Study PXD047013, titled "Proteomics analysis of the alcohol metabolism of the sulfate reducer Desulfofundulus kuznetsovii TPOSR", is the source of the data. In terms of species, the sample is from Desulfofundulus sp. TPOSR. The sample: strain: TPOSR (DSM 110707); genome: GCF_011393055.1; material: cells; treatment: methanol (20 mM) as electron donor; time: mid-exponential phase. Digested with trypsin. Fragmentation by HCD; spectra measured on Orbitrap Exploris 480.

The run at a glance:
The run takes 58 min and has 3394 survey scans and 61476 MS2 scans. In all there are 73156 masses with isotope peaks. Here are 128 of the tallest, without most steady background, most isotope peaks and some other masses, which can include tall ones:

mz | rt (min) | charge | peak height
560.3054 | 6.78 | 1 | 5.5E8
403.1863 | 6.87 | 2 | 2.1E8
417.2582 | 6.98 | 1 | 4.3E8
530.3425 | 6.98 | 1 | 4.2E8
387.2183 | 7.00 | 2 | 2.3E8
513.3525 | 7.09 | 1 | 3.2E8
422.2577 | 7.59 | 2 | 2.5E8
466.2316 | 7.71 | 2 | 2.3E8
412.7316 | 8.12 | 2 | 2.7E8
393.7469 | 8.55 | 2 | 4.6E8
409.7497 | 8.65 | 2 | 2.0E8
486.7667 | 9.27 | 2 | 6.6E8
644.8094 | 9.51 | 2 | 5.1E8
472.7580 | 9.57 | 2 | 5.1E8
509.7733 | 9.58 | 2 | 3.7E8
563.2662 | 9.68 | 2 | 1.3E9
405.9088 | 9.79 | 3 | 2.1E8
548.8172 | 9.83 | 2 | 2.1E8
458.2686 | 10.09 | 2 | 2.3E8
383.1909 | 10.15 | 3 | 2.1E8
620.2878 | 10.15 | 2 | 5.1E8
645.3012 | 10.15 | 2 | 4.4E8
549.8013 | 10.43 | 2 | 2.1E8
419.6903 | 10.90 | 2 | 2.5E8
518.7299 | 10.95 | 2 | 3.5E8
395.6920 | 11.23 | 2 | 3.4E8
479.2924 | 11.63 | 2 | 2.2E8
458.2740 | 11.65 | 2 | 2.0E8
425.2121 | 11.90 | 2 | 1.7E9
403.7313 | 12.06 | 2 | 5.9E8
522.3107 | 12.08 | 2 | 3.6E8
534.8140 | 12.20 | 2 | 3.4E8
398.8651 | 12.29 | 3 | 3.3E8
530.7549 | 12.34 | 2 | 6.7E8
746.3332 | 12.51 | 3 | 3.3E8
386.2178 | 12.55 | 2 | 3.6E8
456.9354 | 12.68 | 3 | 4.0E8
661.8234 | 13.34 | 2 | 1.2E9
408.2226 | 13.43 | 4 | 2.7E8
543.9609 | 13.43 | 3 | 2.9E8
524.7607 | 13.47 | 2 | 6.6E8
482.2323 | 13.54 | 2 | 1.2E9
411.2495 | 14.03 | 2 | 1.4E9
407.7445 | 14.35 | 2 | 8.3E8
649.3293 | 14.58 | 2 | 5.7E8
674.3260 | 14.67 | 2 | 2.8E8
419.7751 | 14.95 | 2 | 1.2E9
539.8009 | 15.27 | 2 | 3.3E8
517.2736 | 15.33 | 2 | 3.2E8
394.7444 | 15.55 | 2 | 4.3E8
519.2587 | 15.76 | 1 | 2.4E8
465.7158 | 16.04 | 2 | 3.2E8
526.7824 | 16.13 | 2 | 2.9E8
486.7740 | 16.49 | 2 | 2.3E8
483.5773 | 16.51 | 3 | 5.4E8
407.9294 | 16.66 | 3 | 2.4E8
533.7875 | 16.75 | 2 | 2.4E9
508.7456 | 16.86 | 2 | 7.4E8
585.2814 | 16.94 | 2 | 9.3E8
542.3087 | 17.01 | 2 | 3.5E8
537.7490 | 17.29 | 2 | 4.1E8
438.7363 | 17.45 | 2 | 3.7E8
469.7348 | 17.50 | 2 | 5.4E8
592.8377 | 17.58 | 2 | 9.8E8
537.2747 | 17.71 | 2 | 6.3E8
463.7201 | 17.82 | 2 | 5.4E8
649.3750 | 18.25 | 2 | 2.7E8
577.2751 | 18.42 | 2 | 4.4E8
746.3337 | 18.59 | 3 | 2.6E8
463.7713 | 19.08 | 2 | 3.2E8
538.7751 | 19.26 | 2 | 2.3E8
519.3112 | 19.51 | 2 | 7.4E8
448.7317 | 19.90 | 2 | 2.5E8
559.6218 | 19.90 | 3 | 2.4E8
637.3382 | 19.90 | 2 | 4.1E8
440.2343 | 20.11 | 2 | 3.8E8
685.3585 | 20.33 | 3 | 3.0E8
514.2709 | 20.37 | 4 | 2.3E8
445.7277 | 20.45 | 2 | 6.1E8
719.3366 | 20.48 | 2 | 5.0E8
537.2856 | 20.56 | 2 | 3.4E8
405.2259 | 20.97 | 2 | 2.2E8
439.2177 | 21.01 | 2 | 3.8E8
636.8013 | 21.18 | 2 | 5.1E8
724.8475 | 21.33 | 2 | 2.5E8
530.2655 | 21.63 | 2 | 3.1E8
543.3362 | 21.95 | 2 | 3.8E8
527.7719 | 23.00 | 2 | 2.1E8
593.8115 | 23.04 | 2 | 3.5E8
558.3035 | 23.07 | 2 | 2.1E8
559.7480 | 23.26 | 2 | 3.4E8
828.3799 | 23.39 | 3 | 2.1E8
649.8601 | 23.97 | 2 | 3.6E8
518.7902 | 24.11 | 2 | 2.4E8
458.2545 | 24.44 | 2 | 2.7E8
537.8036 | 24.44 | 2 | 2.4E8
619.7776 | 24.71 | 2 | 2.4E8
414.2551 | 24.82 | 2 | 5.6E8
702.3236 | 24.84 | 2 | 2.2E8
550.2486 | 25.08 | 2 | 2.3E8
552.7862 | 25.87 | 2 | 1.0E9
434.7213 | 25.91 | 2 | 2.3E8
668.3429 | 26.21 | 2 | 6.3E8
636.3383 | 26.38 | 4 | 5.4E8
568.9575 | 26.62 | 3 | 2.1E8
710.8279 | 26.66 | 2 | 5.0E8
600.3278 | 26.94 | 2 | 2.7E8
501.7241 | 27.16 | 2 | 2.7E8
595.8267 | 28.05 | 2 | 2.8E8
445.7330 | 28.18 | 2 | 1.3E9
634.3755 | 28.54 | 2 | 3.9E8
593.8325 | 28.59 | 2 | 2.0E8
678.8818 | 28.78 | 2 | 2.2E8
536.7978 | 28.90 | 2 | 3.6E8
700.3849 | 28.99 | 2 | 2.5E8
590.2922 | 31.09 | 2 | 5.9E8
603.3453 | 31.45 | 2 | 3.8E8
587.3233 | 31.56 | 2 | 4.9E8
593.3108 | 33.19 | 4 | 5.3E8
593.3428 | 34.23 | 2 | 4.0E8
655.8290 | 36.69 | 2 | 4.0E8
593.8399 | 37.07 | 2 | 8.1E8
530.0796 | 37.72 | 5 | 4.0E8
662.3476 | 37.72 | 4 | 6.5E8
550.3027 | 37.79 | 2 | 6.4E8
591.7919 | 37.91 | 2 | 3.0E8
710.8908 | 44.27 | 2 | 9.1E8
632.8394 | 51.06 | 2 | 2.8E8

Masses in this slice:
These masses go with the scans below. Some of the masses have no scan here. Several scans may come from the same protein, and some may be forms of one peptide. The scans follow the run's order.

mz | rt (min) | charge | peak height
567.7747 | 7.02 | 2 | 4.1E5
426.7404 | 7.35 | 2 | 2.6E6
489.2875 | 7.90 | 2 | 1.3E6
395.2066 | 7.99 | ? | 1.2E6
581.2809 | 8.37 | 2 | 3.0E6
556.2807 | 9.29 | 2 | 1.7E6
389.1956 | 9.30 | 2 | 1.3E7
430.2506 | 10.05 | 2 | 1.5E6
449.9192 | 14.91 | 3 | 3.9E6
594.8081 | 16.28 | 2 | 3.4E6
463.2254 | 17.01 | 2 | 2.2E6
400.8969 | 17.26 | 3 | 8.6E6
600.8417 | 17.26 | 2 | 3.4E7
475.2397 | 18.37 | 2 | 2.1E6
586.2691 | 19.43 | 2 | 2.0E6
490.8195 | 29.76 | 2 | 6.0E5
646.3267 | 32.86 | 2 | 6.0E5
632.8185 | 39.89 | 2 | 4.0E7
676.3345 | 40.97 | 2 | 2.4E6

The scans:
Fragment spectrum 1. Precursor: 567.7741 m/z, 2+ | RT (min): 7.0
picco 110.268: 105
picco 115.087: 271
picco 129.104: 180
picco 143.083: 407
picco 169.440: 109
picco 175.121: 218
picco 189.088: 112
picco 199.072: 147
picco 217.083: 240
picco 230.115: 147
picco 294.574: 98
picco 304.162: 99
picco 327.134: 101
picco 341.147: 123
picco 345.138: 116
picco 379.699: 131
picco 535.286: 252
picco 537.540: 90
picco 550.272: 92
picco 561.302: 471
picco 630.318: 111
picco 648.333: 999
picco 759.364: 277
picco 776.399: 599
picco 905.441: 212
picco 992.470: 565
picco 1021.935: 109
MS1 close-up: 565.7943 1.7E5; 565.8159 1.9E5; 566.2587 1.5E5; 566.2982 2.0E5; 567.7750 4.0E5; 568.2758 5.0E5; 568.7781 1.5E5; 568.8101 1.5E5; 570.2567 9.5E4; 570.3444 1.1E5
Potential peptides:
1. AASEQSGTVER [99%]
Labelled peaks: 648.333 = y6 | 776.399 = y7 | 992.470 = y9 | 561.302 = y5 | 143.083 = b2 | 759.364 = y7-NH3 | 115.087 = a2 | 217.083 = internal-SE | 175.121 = y1 | 905.441 = y8 | 199.072 = internal-SE-H2O | 230.115 = b3 | 379.699 = y7-H2O++ | 341.147 = b4-H2O | 189.088 = internal-SE-CO | 630.318 = y6-H2O | 304.162 = y2

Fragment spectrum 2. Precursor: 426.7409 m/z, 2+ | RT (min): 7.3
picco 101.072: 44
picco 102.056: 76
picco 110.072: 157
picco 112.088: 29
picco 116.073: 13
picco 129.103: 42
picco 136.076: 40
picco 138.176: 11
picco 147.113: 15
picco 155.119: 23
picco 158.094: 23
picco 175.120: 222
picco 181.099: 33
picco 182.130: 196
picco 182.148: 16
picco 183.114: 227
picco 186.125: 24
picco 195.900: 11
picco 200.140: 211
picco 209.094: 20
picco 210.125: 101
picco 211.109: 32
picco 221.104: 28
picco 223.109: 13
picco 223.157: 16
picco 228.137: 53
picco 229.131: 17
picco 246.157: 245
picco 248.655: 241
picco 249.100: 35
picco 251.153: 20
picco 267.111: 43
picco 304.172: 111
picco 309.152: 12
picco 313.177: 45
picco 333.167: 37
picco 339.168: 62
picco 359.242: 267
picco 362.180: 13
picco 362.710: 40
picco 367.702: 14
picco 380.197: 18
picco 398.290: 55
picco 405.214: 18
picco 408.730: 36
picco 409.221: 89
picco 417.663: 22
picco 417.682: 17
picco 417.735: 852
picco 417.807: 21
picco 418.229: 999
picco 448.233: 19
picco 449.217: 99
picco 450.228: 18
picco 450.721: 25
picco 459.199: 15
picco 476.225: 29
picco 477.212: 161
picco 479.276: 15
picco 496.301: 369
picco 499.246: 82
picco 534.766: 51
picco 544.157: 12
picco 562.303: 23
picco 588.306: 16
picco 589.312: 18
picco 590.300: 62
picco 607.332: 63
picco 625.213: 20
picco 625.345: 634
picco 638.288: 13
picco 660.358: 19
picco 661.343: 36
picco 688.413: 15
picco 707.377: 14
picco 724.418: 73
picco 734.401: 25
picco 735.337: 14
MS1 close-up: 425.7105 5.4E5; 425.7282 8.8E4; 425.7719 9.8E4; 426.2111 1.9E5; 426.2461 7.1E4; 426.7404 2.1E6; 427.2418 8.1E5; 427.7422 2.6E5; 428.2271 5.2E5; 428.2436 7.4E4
Potential peptides:
1. QVEHIAR [99%]
Labelled peaks: 418.229 = prec-NH3++ | 417.735 = prec-H2O++ | 625.345 = y5 | 496.301 = y4 | 359.242 = y3 | 246.157 = y2 | 248.655 = y4++ | 175.120 = y1 | 200.140 = a2 | 477.212 = b4-NH3 | 110.072 = imm(H) | 304.172 = y5-H2O++ | 210.125 = b2-H2O | 102.056 = imm(E) | 724.418 = y6 | 590.300 = b5-NH3 | 339.168 = b3-H2O | 228.137 = b2 | 313.177 = y5++ | 101.072 = a1 | 267.111 = internal-EH | 362.710 = y6++ | 249.100 = internal-EH-H2O | 211.109 = b2-NH3 | 476.225 = b4-H2O | 112.088 = imm(R-NH3) | 158.094 = y1-NH3 | 251.153 = internal-HI | 589.312 = b5-H2O | 380.197 = internal-EHI | 229.131 = y2-NH3 | 223.157 = internal-HI-CO | 479.276 = y4-NH3

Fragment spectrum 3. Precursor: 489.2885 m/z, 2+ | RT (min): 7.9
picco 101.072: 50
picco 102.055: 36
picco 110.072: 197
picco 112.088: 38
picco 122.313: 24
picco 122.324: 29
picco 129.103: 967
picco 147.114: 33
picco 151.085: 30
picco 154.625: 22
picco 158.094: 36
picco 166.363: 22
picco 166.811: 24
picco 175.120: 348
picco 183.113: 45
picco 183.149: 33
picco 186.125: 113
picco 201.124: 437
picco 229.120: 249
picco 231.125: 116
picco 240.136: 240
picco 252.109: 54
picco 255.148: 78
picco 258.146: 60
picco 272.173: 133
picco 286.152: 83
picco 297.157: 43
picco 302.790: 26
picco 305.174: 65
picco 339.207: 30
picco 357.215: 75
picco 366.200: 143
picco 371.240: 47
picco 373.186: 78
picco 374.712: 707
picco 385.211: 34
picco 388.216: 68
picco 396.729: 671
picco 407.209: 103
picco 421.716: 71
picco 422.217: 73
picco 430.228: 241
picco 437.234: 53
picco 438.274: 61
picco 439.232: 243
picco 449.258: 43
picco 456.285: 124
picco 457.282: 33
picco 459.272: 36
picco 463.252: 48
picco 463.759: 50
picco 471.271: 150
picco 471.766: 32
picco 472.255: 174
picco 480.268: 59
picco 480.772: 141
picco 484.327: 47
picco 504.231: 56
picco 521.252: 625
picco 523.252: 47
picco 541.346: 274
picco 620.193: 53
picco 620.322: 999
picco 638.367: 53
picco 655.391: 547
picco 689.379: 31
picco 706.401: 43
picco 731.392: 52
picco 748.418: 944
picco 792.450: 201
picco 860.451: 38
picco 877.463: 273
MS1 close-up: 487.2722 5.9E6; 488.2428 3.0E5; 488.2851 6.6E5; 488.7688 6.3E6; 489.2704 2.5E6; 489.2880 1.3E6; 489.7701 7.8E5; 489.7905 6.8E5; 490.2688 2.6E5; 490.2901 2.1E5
Potential peptides:
1. GKHNGLVPR [99%]
Labelled peaks: 396.729 = y7++ | 655.391 = y6 | 175.120 = y1 | 541.346 = y5 | 792.450 = y7 | 110.072 = imm(H) | 480.772 = prec-NH3++ | 272.173 = y2 | 186.125 = b2 | 255.148 = y2-NH3 | 422.217 = internal-HNGL | 388.216 = y7-NH3++ | 305.174 = b3-H2O | 638.367 = y6-NH3 | 484.327 = y4 | 371.240 = y3 | 706.401 = b7 | 112.088 = imm(R-NH3) | 158.094 = y1-NH3 | 689.379 = b7-NH3

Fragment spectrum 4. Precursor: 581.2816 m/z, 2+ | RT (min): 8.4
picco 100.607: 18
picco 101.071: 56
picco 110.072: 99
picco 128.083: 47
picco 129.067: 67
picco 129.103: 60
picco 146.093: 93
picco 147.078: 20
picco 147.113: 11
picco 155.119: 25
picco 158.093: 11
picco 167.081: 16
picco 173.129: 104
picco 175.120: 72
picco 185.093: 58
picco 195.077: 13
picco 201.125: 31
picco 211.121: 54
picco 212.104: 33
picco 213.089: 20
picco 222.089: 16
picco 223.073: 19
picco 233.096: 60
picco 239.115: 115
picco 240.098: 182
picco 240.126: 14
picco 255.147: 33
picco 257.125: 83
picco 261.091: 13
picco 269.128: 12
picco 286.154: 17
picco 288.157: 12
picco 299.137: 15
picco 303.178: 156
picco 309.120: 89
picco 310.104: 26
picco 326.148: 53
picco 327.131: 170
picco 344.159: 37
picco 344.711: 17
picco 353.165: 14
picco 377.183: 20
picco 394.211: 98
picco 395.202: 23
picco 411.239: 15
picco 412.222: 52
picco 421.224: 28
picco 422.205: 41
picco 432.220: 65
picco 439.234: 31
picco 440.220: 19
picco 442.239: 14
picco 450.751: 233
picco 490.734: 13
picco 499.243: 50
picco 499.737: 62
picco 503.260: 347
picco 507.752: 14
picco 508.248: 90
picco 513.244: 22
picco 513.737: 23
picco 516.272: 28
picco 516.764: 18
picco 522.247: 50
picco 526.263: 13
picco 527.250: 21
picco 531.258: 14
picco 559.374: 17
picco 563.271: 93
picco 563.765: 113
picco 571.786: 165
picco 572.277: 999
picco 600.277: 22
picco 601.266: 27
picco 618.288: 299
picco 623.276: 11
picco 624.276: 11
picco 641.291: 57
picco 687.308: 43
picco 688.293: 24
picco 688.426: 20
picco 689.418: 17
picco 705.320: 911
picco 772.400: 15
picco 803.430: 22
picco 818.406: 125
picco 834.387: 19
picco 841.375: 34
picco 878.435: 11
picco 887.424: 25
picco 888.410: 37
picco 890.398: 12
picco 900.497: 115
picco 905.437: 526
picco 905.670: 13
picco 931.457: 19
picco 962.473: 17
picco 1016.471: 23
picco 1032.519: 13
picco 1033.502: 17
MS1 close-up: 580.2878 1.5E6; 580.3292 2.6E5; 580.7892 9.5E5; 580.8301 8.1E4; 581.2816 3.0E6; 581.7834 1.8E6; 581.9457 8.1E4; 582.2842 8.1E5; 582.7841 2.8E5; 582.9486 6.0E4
Potential peptides:
1. QQSISDAEQR [99%]
Labelled peaks: 572.277 = prec-H2O++ | 705.320 = y6 | 905.437 = y8 | 503.260 = y4 | 618.288 = y5 | 240.098 = b2-NH3 | 327.131 = b3-NH3 | 303.178 = y2 | 818.406 = y7 | 239.115 = b2-H2O | 173.129 = internal-SI-CO | 508.248 = y9-H2O++ | 257.125 = b2 | 175.120 = y1 | 432.220 = y3 | 641.291 = b6-H2O | 101.071 = a1 | 326.148 = b3-H2O | 687.308 = y6-H2O | 888.410 = y8-NH3 | 344.159 = b3 | 841.375 = b8-H2O | 439.234 = b4-H2O | 201.125 = internal-SI | 601.266 = y5-NH3 | 887.424 = y8-H2O | 688.293 = y6-NH3 | 1016.471 = y9-NH3 | 600.277 = y5-H2O | 527.250 = b5-NH3 | 440.220 = b4-NH3 | 1033.502 = y9 | 286.154 = y2-NH3 | 353.165 = y6++ | 526.263 = b5-H2O | 288.157 = internal-SIS | 158.093 = y1-NH3

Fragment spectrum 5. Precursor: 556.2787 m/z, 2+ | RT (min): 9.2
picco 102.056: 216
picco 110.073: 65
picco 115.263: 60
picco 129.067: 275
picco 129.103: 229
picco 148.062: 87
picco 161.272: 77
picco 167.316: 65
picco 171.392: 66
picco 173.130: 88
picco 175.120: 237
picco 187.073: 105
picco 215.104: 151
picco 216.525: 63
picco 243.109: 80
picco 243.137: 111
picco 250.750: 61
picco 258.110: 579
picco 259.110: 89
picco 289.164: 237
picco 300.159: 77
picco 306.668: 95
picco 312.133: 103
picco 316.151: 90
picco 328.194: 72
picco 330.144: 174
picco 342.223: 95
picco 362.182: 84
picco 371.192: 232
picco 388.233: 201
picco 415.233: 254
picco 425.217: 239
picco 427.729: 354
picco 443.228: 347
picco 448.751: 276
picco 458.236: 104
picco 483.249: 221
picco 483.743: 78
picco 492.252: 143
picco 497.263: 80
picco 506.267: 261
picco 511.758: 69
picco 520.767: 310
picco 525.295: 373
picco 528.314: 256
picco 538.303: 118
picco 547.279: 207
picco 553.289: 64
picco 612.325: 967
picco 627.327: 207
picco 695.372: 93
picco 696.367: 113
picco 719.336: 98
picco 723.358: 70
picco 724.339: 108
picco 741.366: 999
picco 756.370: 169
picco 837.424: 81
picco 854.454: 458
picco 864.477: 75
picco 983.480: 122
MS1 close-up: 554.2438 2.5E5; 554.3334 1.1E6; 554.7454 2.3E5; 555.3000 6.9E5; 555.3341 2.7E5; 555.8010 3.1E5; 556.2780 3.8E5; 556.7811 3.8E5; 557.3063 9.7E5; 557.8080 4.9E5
Potential peptides:
1. AGELESHVNR [90%]
Labelled peaks: 741.366 = y6 | 612.325 = y5 | 258.110 = b3 | 854.454 = y7 | 525.295 = y4 | 427.729 = y7++ | 520.767 = y9++ | 129.067 = b2 | 175.120 = y1 | 289.164 = y2 | 371.192 = b4 | 483.249 = y8-H2O++ | 102.056 = imm(E) | 547.279 = prec-H2O++ | 388.233 = y3 | 492.252 = y8++ | 243.137 = internal-EL | 724.339 = b7 | 187.073 = internal-GE | 306.668 = y5++ | 362.182 = y6-H2O++ | 837.424 = y7-NH3 | 483.743 = y8-NH3++ | 300.159 = internal-GEL | 723.358 = y6-H2O | 511.758 = y9-H2O++ | 110.073 = imm(H)

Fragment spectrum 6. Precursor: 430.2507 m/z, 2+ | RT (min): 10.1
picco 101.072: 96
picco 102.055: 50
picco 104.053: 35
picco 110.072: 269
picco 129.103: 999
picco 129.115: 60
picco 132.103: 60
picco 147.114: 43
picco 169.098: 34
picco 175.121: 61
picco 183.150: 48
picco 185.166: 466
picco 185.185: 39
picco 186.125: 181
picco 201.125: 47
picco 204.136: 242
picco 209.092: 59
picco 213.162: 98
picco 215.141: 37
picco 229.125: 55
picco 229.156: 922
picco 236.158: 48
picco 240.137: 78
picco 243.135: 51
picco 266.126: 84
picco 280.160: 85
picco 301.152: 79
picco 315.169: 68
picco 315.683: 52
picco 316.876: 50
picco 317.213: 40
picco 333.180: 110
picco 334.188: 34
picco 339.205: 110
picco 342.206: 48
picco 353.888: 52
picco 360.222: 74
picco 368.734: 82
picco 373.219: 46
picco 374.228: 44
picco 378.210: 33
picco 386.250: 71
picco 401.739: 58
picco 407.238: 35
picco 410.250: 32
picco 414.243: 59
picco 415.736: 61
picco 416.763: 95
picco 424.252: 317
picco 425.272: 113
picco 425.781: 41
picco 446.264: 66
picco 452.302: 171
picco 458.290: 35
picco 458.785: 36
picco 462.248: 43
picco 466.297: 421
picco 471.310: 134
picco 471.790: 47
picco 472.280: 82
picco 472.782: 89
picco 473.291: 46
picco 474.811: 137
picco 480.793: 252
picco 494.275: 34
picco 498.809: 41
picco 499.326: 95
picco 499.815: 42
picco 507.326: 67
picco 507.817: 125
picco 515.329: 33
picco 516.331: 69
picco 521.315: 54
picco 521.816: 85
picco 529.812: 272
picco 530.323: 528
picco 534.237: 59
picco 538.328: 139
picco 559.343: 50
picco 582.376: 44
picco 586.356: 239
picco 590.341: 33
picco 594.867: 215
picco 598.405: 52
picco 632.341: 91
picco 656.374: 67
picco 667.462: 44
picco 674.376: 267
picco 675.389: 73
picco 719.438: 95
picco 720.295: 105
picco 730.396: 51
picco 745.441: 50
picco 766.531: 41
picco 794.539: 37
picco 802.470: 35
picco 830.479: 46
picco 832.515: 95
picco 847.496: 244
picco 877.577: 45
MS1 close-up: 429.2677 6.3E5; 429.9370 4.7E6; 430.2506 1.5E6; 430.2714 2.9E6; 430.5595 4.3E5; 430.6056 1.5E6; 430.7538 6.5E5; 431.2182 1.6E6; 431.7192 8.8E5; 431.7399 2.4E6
Potential peptides:
1. GKDIIEGK [90%]
Labelled peaks: 129.103 = y1-H2O | 674.376 = y6 | 204.136 = y2 | 186.125 = b2 | 333.180 = y3 | 301.152 = b3 | 315.169 = y3-H2O | 446.264 = y4 | 414.243 = b4 | 401.739 = y7++ | 102.055 = imm(E) | 559.343 = y5 | 147.114 = y1 | 802.470 = y7 | 169.098 = b2-NH3

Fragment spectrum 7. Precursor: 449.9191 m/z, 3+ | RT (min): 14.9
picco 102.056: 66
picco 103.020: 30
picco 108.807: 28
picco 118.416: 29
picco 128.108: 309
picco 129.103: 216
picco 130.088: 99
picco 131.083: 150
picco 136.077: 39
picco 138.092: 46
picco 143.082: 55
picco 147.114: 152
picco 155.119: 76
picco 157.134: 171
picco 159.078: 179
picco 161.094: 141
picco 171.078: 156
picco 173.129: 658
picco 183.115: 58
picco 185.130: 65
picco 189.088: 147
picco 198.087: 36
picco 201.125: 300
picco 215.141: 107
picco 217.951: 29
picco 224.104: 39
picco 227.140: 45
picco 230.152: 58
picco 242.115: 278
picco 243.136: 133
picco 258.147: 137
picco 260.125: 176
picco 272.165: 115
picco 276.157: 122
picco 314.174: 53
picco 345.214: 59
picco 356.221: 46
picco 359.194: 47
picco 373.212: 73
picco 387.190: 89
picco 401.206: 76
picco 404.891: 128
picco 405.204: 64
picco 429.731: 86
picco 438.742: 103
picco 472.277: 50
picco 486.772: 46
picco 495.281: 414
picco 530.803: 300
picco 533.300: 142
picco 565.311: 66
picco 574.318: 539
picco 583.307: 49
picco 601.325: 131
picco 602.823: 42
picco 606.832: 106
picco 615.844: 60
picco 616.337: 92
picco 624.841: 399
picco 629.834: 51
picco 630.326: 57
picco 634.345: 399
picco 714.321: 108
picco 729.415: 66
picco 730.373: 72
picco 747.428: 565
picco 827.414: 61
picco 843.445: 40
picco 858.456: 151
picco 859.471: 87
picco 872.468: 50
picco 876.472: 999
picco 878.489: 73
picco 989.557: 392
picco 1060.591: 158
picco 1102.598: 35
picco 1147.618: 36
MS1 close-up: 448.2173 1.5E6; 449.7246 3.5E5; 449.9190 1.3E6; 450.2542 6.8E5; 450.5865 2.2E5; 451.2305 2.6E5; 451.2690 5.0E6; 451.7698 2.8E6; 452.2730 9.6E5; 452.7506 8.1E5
Potential peptides:
1. VTSAIELTKEEK [99%]
Labelled peaks: 876.472 = y7 | 173.129 = a2 | 747.428 = y6 | 574.318 = y10++ | 495.281 = y8++ | 624.841 = y11++ | 634.345 = y5 | 989.557 = y8 | 530.803 = y9++ | 201.125 = b2 | 242.115 = internal-TSA-H2O | 129.103 = y1-H2O | 159.078 = internal-SA | 260.125 = internal-TSA | 157.134 = internal-AI-CO | 1060.591 = y9 | 171.078 = internal-TS-H2O | 147.114 = y1 | 858.456 = y7-H2O | 131.083 = internal-SA-CO | 189.088 = internal-TS | 533.300 = y4 | 161.094 = internal-TS-CO | 258.147 = y2-H2O | 243.136 = internal-IE | 601.325 = b6 | 276.157 = y2 | 215.141 = internal-LT | 438.742 = y7++ | 130.088 = y1-NH3 | 616.337 = y5-H2O | 387.190 = y3-H2O | 429.731 = y7-H2O++ | 401.206 = internal-SAIE | 373.212 = internal-TSAI | 102.056 = imm(E) | 565.311 = y10-H2O++ | 729.415 = y6-H2O | 185.130 = internal-AI | 405.204 = y3 | 183.115 = b2-H2O | 230.152 = internal-TK | 314.174 = internal-AIE | 472.277 = b5 | 583.307 = b6-H2O | 359.194 = b4 | 356.221 = internal-IEL | 486.772 = y8-NH3++ | 1147.618 = y10

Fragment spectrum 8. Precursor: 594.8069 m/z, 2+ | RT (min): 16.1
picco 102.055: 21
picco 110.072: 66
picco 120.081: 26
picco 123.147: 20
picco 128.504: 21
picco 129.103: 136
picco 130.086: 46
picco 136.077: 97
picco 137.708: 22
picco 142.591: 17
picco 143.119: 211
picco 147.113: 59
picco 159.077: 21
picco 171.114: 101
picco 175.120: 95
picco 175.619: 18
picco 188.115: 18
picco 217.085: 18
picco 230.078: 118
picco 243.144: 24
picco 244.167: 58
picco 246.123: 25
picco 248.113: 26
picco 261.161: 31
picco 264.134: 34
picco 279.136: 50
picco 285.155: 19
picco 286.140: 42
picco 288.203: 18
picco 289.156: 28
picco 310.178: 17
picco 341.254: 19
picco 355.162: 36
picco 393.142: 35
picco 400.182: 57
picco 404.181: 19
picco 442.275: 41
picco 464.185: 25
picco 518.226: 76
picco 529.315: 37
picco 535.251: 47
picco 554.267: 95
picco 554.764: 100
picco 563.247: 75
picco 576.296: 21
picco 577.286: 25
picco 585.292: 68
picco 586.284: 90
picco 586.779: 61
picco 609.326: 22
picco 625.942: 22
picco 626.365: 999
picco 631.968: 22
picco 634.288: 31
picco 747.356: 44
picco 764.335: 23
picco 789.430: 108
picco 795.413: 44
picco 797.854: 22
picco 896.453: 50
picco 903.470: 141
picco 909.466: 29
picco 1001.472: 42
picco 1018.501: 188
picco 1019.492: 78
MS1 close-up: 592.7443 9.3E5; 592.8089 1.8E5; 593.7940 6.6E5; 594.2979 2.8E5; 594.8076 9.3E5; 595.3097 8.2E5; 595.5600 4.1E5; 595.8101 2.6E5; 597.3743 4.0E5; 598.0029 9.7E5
Potential peptides:
1. AVDNYPSPVAR [99%]
Labelled peaks: 626.365 = y6 | 143.119 = a2 | 1018.501 = y9 | 903.470 = y8 | 230.078 = internal-DN | 789.430 = y7 | 171.114 = b2 | 136.077 = imm(Y) | 175.120 = y1 | 586.284 = prec-NH3++ | 563.247 = b5 | 400.182 = b4 | 535.251 = a5 | 286.140 = b3 | 1001.472 = y9-NH3 | 442.275 = y4 | 529.315 = y5 | 393.142 = internal-DNY | 609.326 = y6-NH3

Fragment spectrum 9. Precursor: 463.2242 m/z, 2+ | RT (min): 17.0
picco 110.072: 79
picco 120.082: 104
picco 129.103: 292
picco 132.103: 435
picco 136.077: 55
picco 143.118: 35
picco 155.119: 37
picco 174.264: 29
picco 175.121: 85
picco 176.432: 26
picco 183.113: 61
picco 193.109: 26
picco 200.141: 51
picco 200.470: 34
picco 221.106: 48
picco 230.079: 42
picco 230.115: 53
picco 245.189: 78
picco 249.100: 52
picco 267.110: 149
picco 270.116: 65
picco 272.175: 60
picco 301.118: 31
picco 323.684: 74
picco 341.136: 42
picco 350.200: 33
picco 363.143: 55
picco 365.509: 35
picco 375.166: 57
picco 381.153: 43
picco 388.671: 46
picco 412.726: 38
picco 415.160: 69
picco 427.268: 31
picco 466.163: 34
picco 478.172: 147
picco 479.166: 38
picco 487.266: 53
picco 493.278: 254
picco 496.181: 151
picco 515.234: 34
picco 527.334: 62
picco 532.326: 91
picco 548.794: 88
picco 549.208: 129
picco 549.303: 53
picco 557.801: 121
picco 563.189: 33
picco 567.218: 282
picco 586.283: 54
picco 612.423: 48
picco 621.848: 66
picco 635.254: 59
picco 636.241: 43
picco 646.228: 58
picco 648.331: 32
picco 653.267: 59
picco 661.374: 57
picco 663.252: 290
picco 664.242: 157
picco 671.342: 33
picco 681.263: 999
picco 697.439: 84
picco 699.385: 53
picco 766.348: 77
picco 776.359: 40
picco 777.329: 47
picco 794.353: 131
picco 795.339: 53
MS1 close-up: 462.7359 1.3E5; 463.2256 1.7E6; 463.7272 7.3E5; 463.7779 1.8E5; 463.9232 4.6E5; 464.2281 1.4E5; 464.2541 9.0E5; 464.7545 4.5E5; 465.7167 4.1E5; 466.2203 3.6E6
Potential peptides:
1. EHNDANIL [99%]
Labelled peaks: 681.263 = b6 | 132.103 = y1 | 663.252 = b6-H2O | 567.218 = b5 | 496.181 = b4 | 267.110 = b2 | 478.172 = b4-H2O | 794.353 = b7 | 549.208 = b5-H2O | 110.072 = imm(H) | 245.189 = y2 | 766.348 = a7 | 415.160 = internal-NDAN | 653.267 = a6 | 363.143 = b3-H2O | 249.100 = b2-H2O | 388.671 = b7-H2O++ | 381.153 = b3 | 341.136 = b6++ | 230.079 = internal-ND | 301.118 = internal-NDA

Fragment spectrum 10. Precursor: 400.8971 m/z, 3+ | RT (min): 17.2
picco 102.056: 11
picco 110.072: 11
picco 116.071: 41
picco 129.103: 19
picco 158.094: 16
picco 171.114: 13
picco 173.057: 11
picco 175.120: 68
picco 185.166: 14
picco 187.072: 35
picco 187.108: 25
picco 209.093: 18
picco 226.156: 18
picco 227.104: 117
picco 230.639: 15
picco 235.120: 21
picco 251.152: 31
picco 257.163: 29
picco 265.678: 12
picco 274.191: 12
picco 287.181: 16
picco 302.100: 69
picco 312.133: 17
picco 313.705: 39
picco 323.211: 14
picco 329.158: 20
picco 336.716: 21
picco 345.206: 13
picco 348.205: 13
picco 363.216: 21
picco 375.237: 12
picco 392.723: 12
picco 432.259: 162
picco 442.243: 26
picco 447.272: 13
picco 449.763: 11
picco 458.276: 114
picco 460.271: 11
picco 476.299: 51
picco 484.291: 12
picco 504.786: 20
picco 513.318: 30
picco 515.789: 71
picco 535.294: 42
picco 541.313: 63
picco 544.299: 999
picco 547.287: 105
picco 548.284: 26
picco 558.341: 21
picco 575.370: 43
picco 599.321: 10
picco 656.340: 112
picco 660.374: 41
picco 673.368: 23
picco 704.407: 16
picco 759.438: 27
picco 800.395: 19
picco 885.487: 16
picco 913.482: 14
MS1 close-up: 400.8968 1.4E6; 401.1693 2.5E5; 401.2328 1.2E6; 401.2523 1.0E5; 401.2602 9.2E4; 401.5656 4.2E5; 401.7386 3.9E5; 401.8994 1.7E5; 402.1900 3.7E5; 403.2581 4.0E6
Potential peptides:
1. IGDRVIDGSLR [99%]
Labelled peaks: 544.299 = y10++ | 432.259 = y4 | 458.276 = y8++ | 547.287 = y5 | 515.789 = y9++ | 175.120 = y1 | 541.313 = b5 | 535.294 = y10-H2O++ | 660.374 = y6 | 513.318 = a5 | 759.438 = y7 | 442.243 = b4 | 329.158 = internal-GDR | 885.487 = a9 | 158.094 = y1-NH3 | 913.482 = b9 | 171.114 = b2 | 375.237 = y3 | 484.291 = internal-DRVI | 173.057 = internal-GD | 449.763 = y8-NH3++

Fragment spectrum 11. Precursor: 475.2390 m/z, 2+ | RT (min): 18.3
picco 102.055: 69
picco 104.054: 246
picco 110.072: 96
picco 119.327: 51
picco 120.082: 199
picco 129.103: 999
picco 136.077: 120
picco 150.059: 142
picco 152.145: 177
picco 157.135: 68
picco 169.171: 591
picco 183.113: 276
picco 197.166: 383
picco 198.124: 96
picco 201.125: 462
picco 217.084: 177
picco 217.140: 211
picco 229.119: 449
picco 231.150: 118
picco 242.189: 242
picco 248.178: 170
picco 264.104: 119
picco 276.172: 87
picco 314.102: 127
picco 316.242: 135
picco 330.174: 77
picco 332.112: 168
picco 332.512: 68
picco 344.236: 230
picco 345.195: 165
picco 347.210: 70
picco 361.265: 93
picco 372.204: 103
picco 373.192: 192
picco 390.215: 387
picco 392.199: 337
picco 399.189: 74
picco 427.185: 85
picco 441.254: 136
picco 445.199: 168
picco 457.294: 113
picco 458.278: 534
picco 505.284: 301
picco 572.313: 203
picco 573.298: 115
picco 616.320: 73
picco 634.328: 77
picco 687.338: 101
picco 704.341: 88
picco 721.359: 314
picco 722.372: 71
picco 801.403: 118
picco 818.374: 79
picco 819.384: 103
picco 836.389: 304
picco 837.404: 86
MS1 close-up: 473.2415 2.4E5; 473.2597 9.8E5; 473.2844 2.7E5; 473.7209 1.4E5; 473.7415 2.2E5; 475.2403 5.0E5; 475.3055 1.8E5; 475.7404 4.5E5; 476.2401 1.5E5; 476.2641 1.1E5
Potential peptides:
1. LDSELKNM [99%]
Labelled peaks: 201.125 = a2 | 229.119 = b2 | 392.199 = y3 | 721.359 = y6 | 836.389 = y7 | 505.284 = y4 | 104.054 = imm(M) | 332.112 = internal-DSE | 445.199 = b4 | 150.059 = y1 | 314.102 = internal-DSE-H2O | 264.104 = y2 | 704.341 = y6-NH3 | 427.185 = b4-H2O | 818.374 = y7-H2O | 634.328 = y5 | 616.320 = y5-H2O | 102.055 = imm(E)

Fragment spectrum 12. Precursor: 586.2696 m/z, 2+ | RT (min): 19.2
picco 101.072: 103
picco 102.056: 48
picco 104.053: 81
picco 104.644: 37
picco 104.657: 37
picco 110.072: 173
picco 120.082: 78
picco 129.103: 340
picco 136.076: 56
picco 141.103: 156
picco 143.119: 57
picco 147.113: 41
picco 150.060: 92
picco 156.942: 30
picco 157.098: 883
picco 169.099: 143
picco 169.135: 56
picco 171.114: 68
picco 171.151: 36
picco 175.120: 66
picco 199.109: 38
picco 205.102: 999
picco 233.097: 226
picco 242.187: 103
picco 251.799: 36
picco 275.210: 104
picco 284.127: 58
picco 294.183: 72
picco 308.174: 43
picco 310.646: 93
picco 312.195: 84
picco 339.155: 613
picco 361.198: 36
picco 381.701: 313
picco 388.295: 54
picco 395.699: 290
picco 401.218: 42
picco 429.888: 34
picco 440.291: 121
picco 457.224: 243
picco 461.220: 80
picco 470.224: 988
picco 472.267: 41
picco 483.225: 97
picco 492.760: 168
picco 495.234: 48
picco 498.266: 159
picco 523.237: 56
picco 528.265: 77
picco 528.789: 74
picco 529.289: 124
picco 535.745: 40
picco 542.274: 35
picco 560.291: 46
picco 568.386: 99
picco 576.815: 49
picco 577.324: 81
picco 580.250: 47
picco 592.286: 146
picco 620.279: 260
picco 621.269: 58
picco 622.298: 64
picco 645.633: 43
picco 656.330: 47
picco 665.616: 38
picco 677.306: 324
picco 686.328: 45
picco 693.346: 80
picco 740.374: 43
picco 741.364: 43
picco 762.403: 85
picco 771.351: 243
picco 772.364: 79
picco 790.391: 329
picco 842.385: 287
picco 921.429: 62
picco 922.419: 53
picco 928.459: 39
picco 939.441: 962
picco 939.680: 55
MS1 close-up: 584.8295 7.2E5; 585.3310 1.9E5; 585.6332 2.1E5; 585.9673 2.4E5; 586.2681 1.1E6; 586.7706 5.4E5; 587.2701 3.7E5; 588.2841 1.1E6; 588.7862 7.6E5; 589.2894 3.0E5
Potential peptides:
1. TMPADQAHGIM [99%]
Labelled peaks: 205.102 = a2 | 470.224 = y9++ | 939.441 = y9 | 842.385 = y8 | 620.279 = internal-PADQAH | 771.351 = y7 | 457.224 = y4 | 233.097 = b2 | 110.072 = imm(H) | 101.072 = imm(Q) | 483.225 = internal-PADQA | 150.060 = y1 | 104.053 = imm(M) | 461.220 = y9-H2O++ | 528.265 = y5 | 921.429 = y9-H2O | 284.127 = internal-PAD | 922.419 = y9-NH3 | 656.330 = y6 | 308.174 = internal-HGI | 535.745 = y10++

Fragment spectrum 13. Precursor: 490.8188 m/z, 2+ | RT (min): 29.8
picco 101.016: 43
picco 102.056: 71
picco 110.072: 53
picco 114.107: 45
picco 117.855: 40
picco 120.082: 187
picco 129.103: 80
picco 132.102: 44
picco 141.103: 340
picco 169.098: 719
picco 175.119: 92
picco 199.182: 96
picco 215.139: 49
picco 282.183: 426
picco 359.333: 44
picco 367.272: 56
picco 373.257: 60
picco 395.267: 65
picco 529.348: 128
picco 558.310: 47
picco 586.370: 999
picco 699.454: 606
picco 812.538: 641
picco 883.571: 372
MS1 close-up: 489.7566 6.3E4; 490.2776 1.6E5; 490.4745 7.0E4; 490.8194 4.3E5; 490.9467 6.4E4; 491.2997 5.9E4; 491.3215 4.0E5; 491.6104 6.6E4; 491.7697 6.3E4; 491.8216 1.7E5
Potential peptides:
1. PALIGGVVVR [95%]
2. PALLGGVVVR [5%]
Labelled peaks, assuming the first: 586.370 = y6 | 169.098 = b2 | 812.538 = y8 | 699.454 = y7 | 282.183 = b3 | 883.571 = y9 | 141.103 = a2 | 529.348 = y5 | 175.119 = y1 | 395.267 = b4 | 373.257 = y3 | 367.272 = a4

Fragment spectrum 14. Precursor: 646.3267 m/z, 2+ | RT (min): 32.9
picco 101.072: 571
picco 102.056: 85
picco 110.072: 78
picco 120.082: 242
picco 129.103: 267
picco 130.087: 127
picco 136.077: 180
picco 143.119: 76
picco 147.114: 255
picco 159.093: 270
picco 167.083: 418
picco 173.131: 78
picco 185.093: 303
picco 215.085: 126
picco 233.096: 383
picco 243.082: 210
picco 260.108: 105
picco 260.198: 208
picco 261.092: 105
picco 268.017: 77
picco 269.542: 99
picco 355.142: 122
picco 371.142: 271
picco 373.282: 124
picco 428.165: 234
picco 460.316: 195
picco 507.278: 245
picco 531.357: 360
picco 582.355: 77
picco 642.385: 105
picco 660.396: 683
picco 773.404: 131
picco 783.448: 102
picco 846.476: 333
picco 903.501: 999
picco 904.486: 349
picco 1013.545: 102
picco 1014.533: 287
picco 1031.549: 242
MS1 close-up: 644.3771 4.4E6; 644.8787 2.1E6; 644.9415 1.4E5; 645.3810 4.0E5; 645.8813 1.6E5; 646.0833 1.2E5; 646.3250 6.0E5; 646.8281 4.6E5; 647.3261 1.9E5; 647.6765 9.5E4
Potential peptides:
1. EMQGWEASLLK [99%]
Labelled peaks: 903.501 = y8 | 660.396 = y6 | 101.072 = imm(Q) | 233.096 = a2 | 531.357 = y5 | 846.476 = y7 | 1014.533 = y9-NH3 | 371.142 = b3-H2O | 159.093 = imm(W) | 129.103 = y1-H2O | 147.114 = y1 | 507.278 = y9-H2O++ | 1031.549 = y9 | 428.165 = b4-H2O | 243.082 = b2-H2O | 260.198 = y2 | 460.316 = y4 | 130.087 = y1-NH3 | 373.282 = y3 | 642.385 = y6-H2O | 260.108 = internal-MQ | 261.092 = b2 | 1013.545 = y9-H2O | 102.056 = a1

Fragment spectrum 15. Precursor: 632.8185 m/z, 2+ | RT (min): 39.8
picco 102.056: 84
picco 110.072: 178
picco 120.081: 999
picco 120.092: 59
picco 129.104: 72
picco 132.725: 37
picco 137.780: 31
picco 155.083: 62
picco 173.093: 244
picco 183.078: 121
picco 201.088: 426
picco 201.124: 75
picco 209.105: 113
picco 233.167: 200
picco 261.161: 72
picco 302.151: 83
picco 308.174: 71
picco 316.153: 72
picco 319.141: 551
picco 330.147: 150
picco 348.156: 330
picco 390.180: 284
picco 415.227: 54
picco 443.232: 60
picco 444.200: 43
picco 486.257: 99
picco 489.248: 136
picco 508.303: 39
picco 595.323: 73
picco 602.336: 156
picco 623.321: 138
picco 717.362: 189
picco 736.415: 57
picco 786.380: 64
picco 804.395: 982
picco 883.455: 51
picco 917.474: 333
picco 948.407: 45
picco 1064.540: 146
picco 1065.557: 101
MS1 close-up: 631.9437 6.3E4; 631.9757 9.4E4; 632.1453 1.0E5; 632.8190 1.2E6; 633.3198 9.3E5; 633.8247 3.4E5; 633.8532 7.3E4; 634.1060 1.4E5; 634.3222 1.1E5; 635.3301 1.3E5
Potential peptides:
1. EAFLSDIVAHY [99%]
Labelled peaks: 120.081 = imm(F) | 804.395 = y7 | 319.141 = y2 | 201.088 = b2 | 917.474 = y8 | 348.156 = b3 | 390.180 = y3 | 173.093 = a2 | 233.167 = internal-FL-CO | 717.362 = y6 | 110.072 = imm(H) | 602.336 = y5 | 330.147 = b3-H2O | 1064.540 = y9 | 489.248 = y4 | 183.078 = b2-H2O | 209.105 = internal-AH | 1065.557 = b10-H2O | 102.056 = a1 | 201.124 = internal-LS | 261.161 = internal-FL | 316.153 = internal-LSD | 308.174 = internal-VAH | 786.380 = y7-H2O | 443.232 = b4-H2O

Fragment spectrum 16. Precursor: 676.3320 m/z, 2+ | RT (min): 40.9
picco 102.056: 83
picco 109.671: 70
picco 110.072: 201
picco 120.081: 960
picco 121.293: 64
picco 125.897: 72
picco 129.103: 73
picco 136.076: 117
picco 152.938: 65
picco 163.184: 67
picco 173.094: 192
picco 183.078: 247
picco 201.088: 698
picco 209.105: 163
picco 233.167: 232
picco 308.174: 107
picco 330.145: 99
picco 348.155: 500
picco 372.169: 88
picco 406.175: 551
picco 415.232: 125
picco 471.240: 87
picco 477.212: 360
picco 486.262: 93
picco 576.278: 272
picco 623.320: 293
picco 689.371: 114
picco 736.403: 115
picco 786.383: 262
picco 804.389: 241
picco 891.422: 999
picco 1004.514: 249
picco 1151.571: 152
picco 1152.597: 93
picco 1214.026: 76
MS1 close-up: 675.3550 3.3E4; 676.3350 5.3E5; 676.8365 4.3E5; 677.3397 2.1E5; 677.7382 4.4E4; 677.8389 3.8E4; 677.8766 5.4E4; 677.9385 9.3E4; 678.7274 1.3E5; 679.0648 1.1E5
Against scan 15, this peptide measures about 87.03 Da heavier. Recurring here: scan 15's b2 and b3. Moved by the same mass: scan 15's y2 to 406.175 (y3 here), y3 to 477.212 (y4 here), y4 to 576.278 (y5 here), y5 to 689.371 (y6 here), y6 to 804.389 (y7 here).
Potential peptides:
1. EAFLSDIVAHYS [99%]
Labelled peaks: 891.422 = y8 | 120.081 = imm(F) | 201.088 = b2 | 406.175 = y3 | 348.155 = b3 | 477.212 = y4 | 576.278 = y5 | 786.383 = y7-H2O | 1004.514 = y9 | 183.078 = b2-H2O | 804.389 = y7 | 110.072 = imm(H) | 173.094 = a2 | 209.105 = internal-AH | 1151.571 = y10 | 136.076 = imm(Y) | 689.371 = y6 | 308.174 = internal-VAH | 330.145 = b3-H2O | 372.169 = internal-AHY | 102.056 = a1

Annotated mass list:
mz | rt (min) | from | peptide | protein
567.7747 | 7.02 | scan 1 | AASEQSGTVER | Methyl-accepting chemotaxis protein (A0A1M6AH07)
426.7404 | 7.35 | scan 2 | QVEHIAR | Methyl-accepting chemotaxis protein (A0A1M6AH07)
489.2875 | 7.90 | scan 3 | GKHNGLVPR | Indolepyruvate oxidoreductase subunit IorA (A0A1M6APK7)
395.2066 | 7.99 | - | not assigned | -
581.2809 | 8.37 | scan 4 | QQSISDAEQR | KRT1 of Homo sapiens (or a close relative), a contaminant
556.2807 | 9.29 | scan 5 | AGELESHVNR | Methyl-accepting chemotaxis protein (A0A1M6AH07)
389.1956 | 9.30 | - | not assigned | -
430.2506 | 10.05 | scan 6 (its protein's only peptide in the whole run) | GKDIIEGK | topB (rests on one peptide)
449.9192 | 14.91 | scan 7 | VTSAIELTKEEK | atpH
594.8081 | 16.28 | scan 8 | AVDNYPSPVAR | pheT
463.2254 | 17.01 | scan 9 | EHNDANIL | Ribose 5-phosphate isomerase B (A0A1M6HMZ6)
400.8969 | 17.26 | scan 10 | IGDRVIDGSLR | atpH
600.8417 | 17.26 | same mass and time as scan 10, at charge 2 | IGDRVIDGSLR | atpH
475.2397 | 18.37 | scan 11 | LDSELKNM | KRT1 of Homo sapiens (or a close relative), a contaminant
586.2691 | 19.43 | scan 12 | TMPADQAHGIM | pheT
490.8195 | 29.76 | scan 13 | PALIGGVVVR | atpH
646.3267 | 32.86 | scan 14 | EMQGWEASLLK | Indolepyruvate oxidoreductase subunit IorA (A0A1M6APK7)
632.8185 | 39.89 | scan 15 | EAFLSDIVAHY | atpH
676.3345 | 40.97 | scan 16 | EAFLSDIVAHYS | atpH

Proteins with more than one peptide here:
- Scans 1, 2 and 5: 3 peptides of Methyl-accepting chemotaxis protein (SAMN02745219_00141, A0A1M6AH07, Desulfofundulus thermosubterraneus). These scans cover residues 564-570, 592-602 and 614-623 of its 627 residues.
- Scans 3 and 14: 2 peptides of Indolepyruvate oxidoreductase subunit IorA (SAMN02745219_00227, A0A1M6APK7, Desulfofundulus thermosubterraneus). These scans cover residues 252-262 and 313-321 of its 606 residues.
- Scans 4 and 11: 2 peptides of Keratin, type II cytoskeletal 1 (KRT1, P04264, Homo sapiens), a common contaminant. These scans cover residues 252-259 and 423-432 of its 644 residues.
- Scans 7, 10, 13, 15 and 16: 5 peptides of ATP synthase subunit delta (atpH, A0A1M6HNW3, Desulfofundulus thermosubterraneus). These scans cover residues 87-98, 112-123 and 146-166 of its 180 residues.
- Scans 8 and 12: 2 peptides of Phenylalanine--tRNA ligase beta subunit (pheT, A0A1M6F6K9, Desulfofundulus thermosubterraneus). These scans cover residues 131-141 and 401-411 of its 808 residues.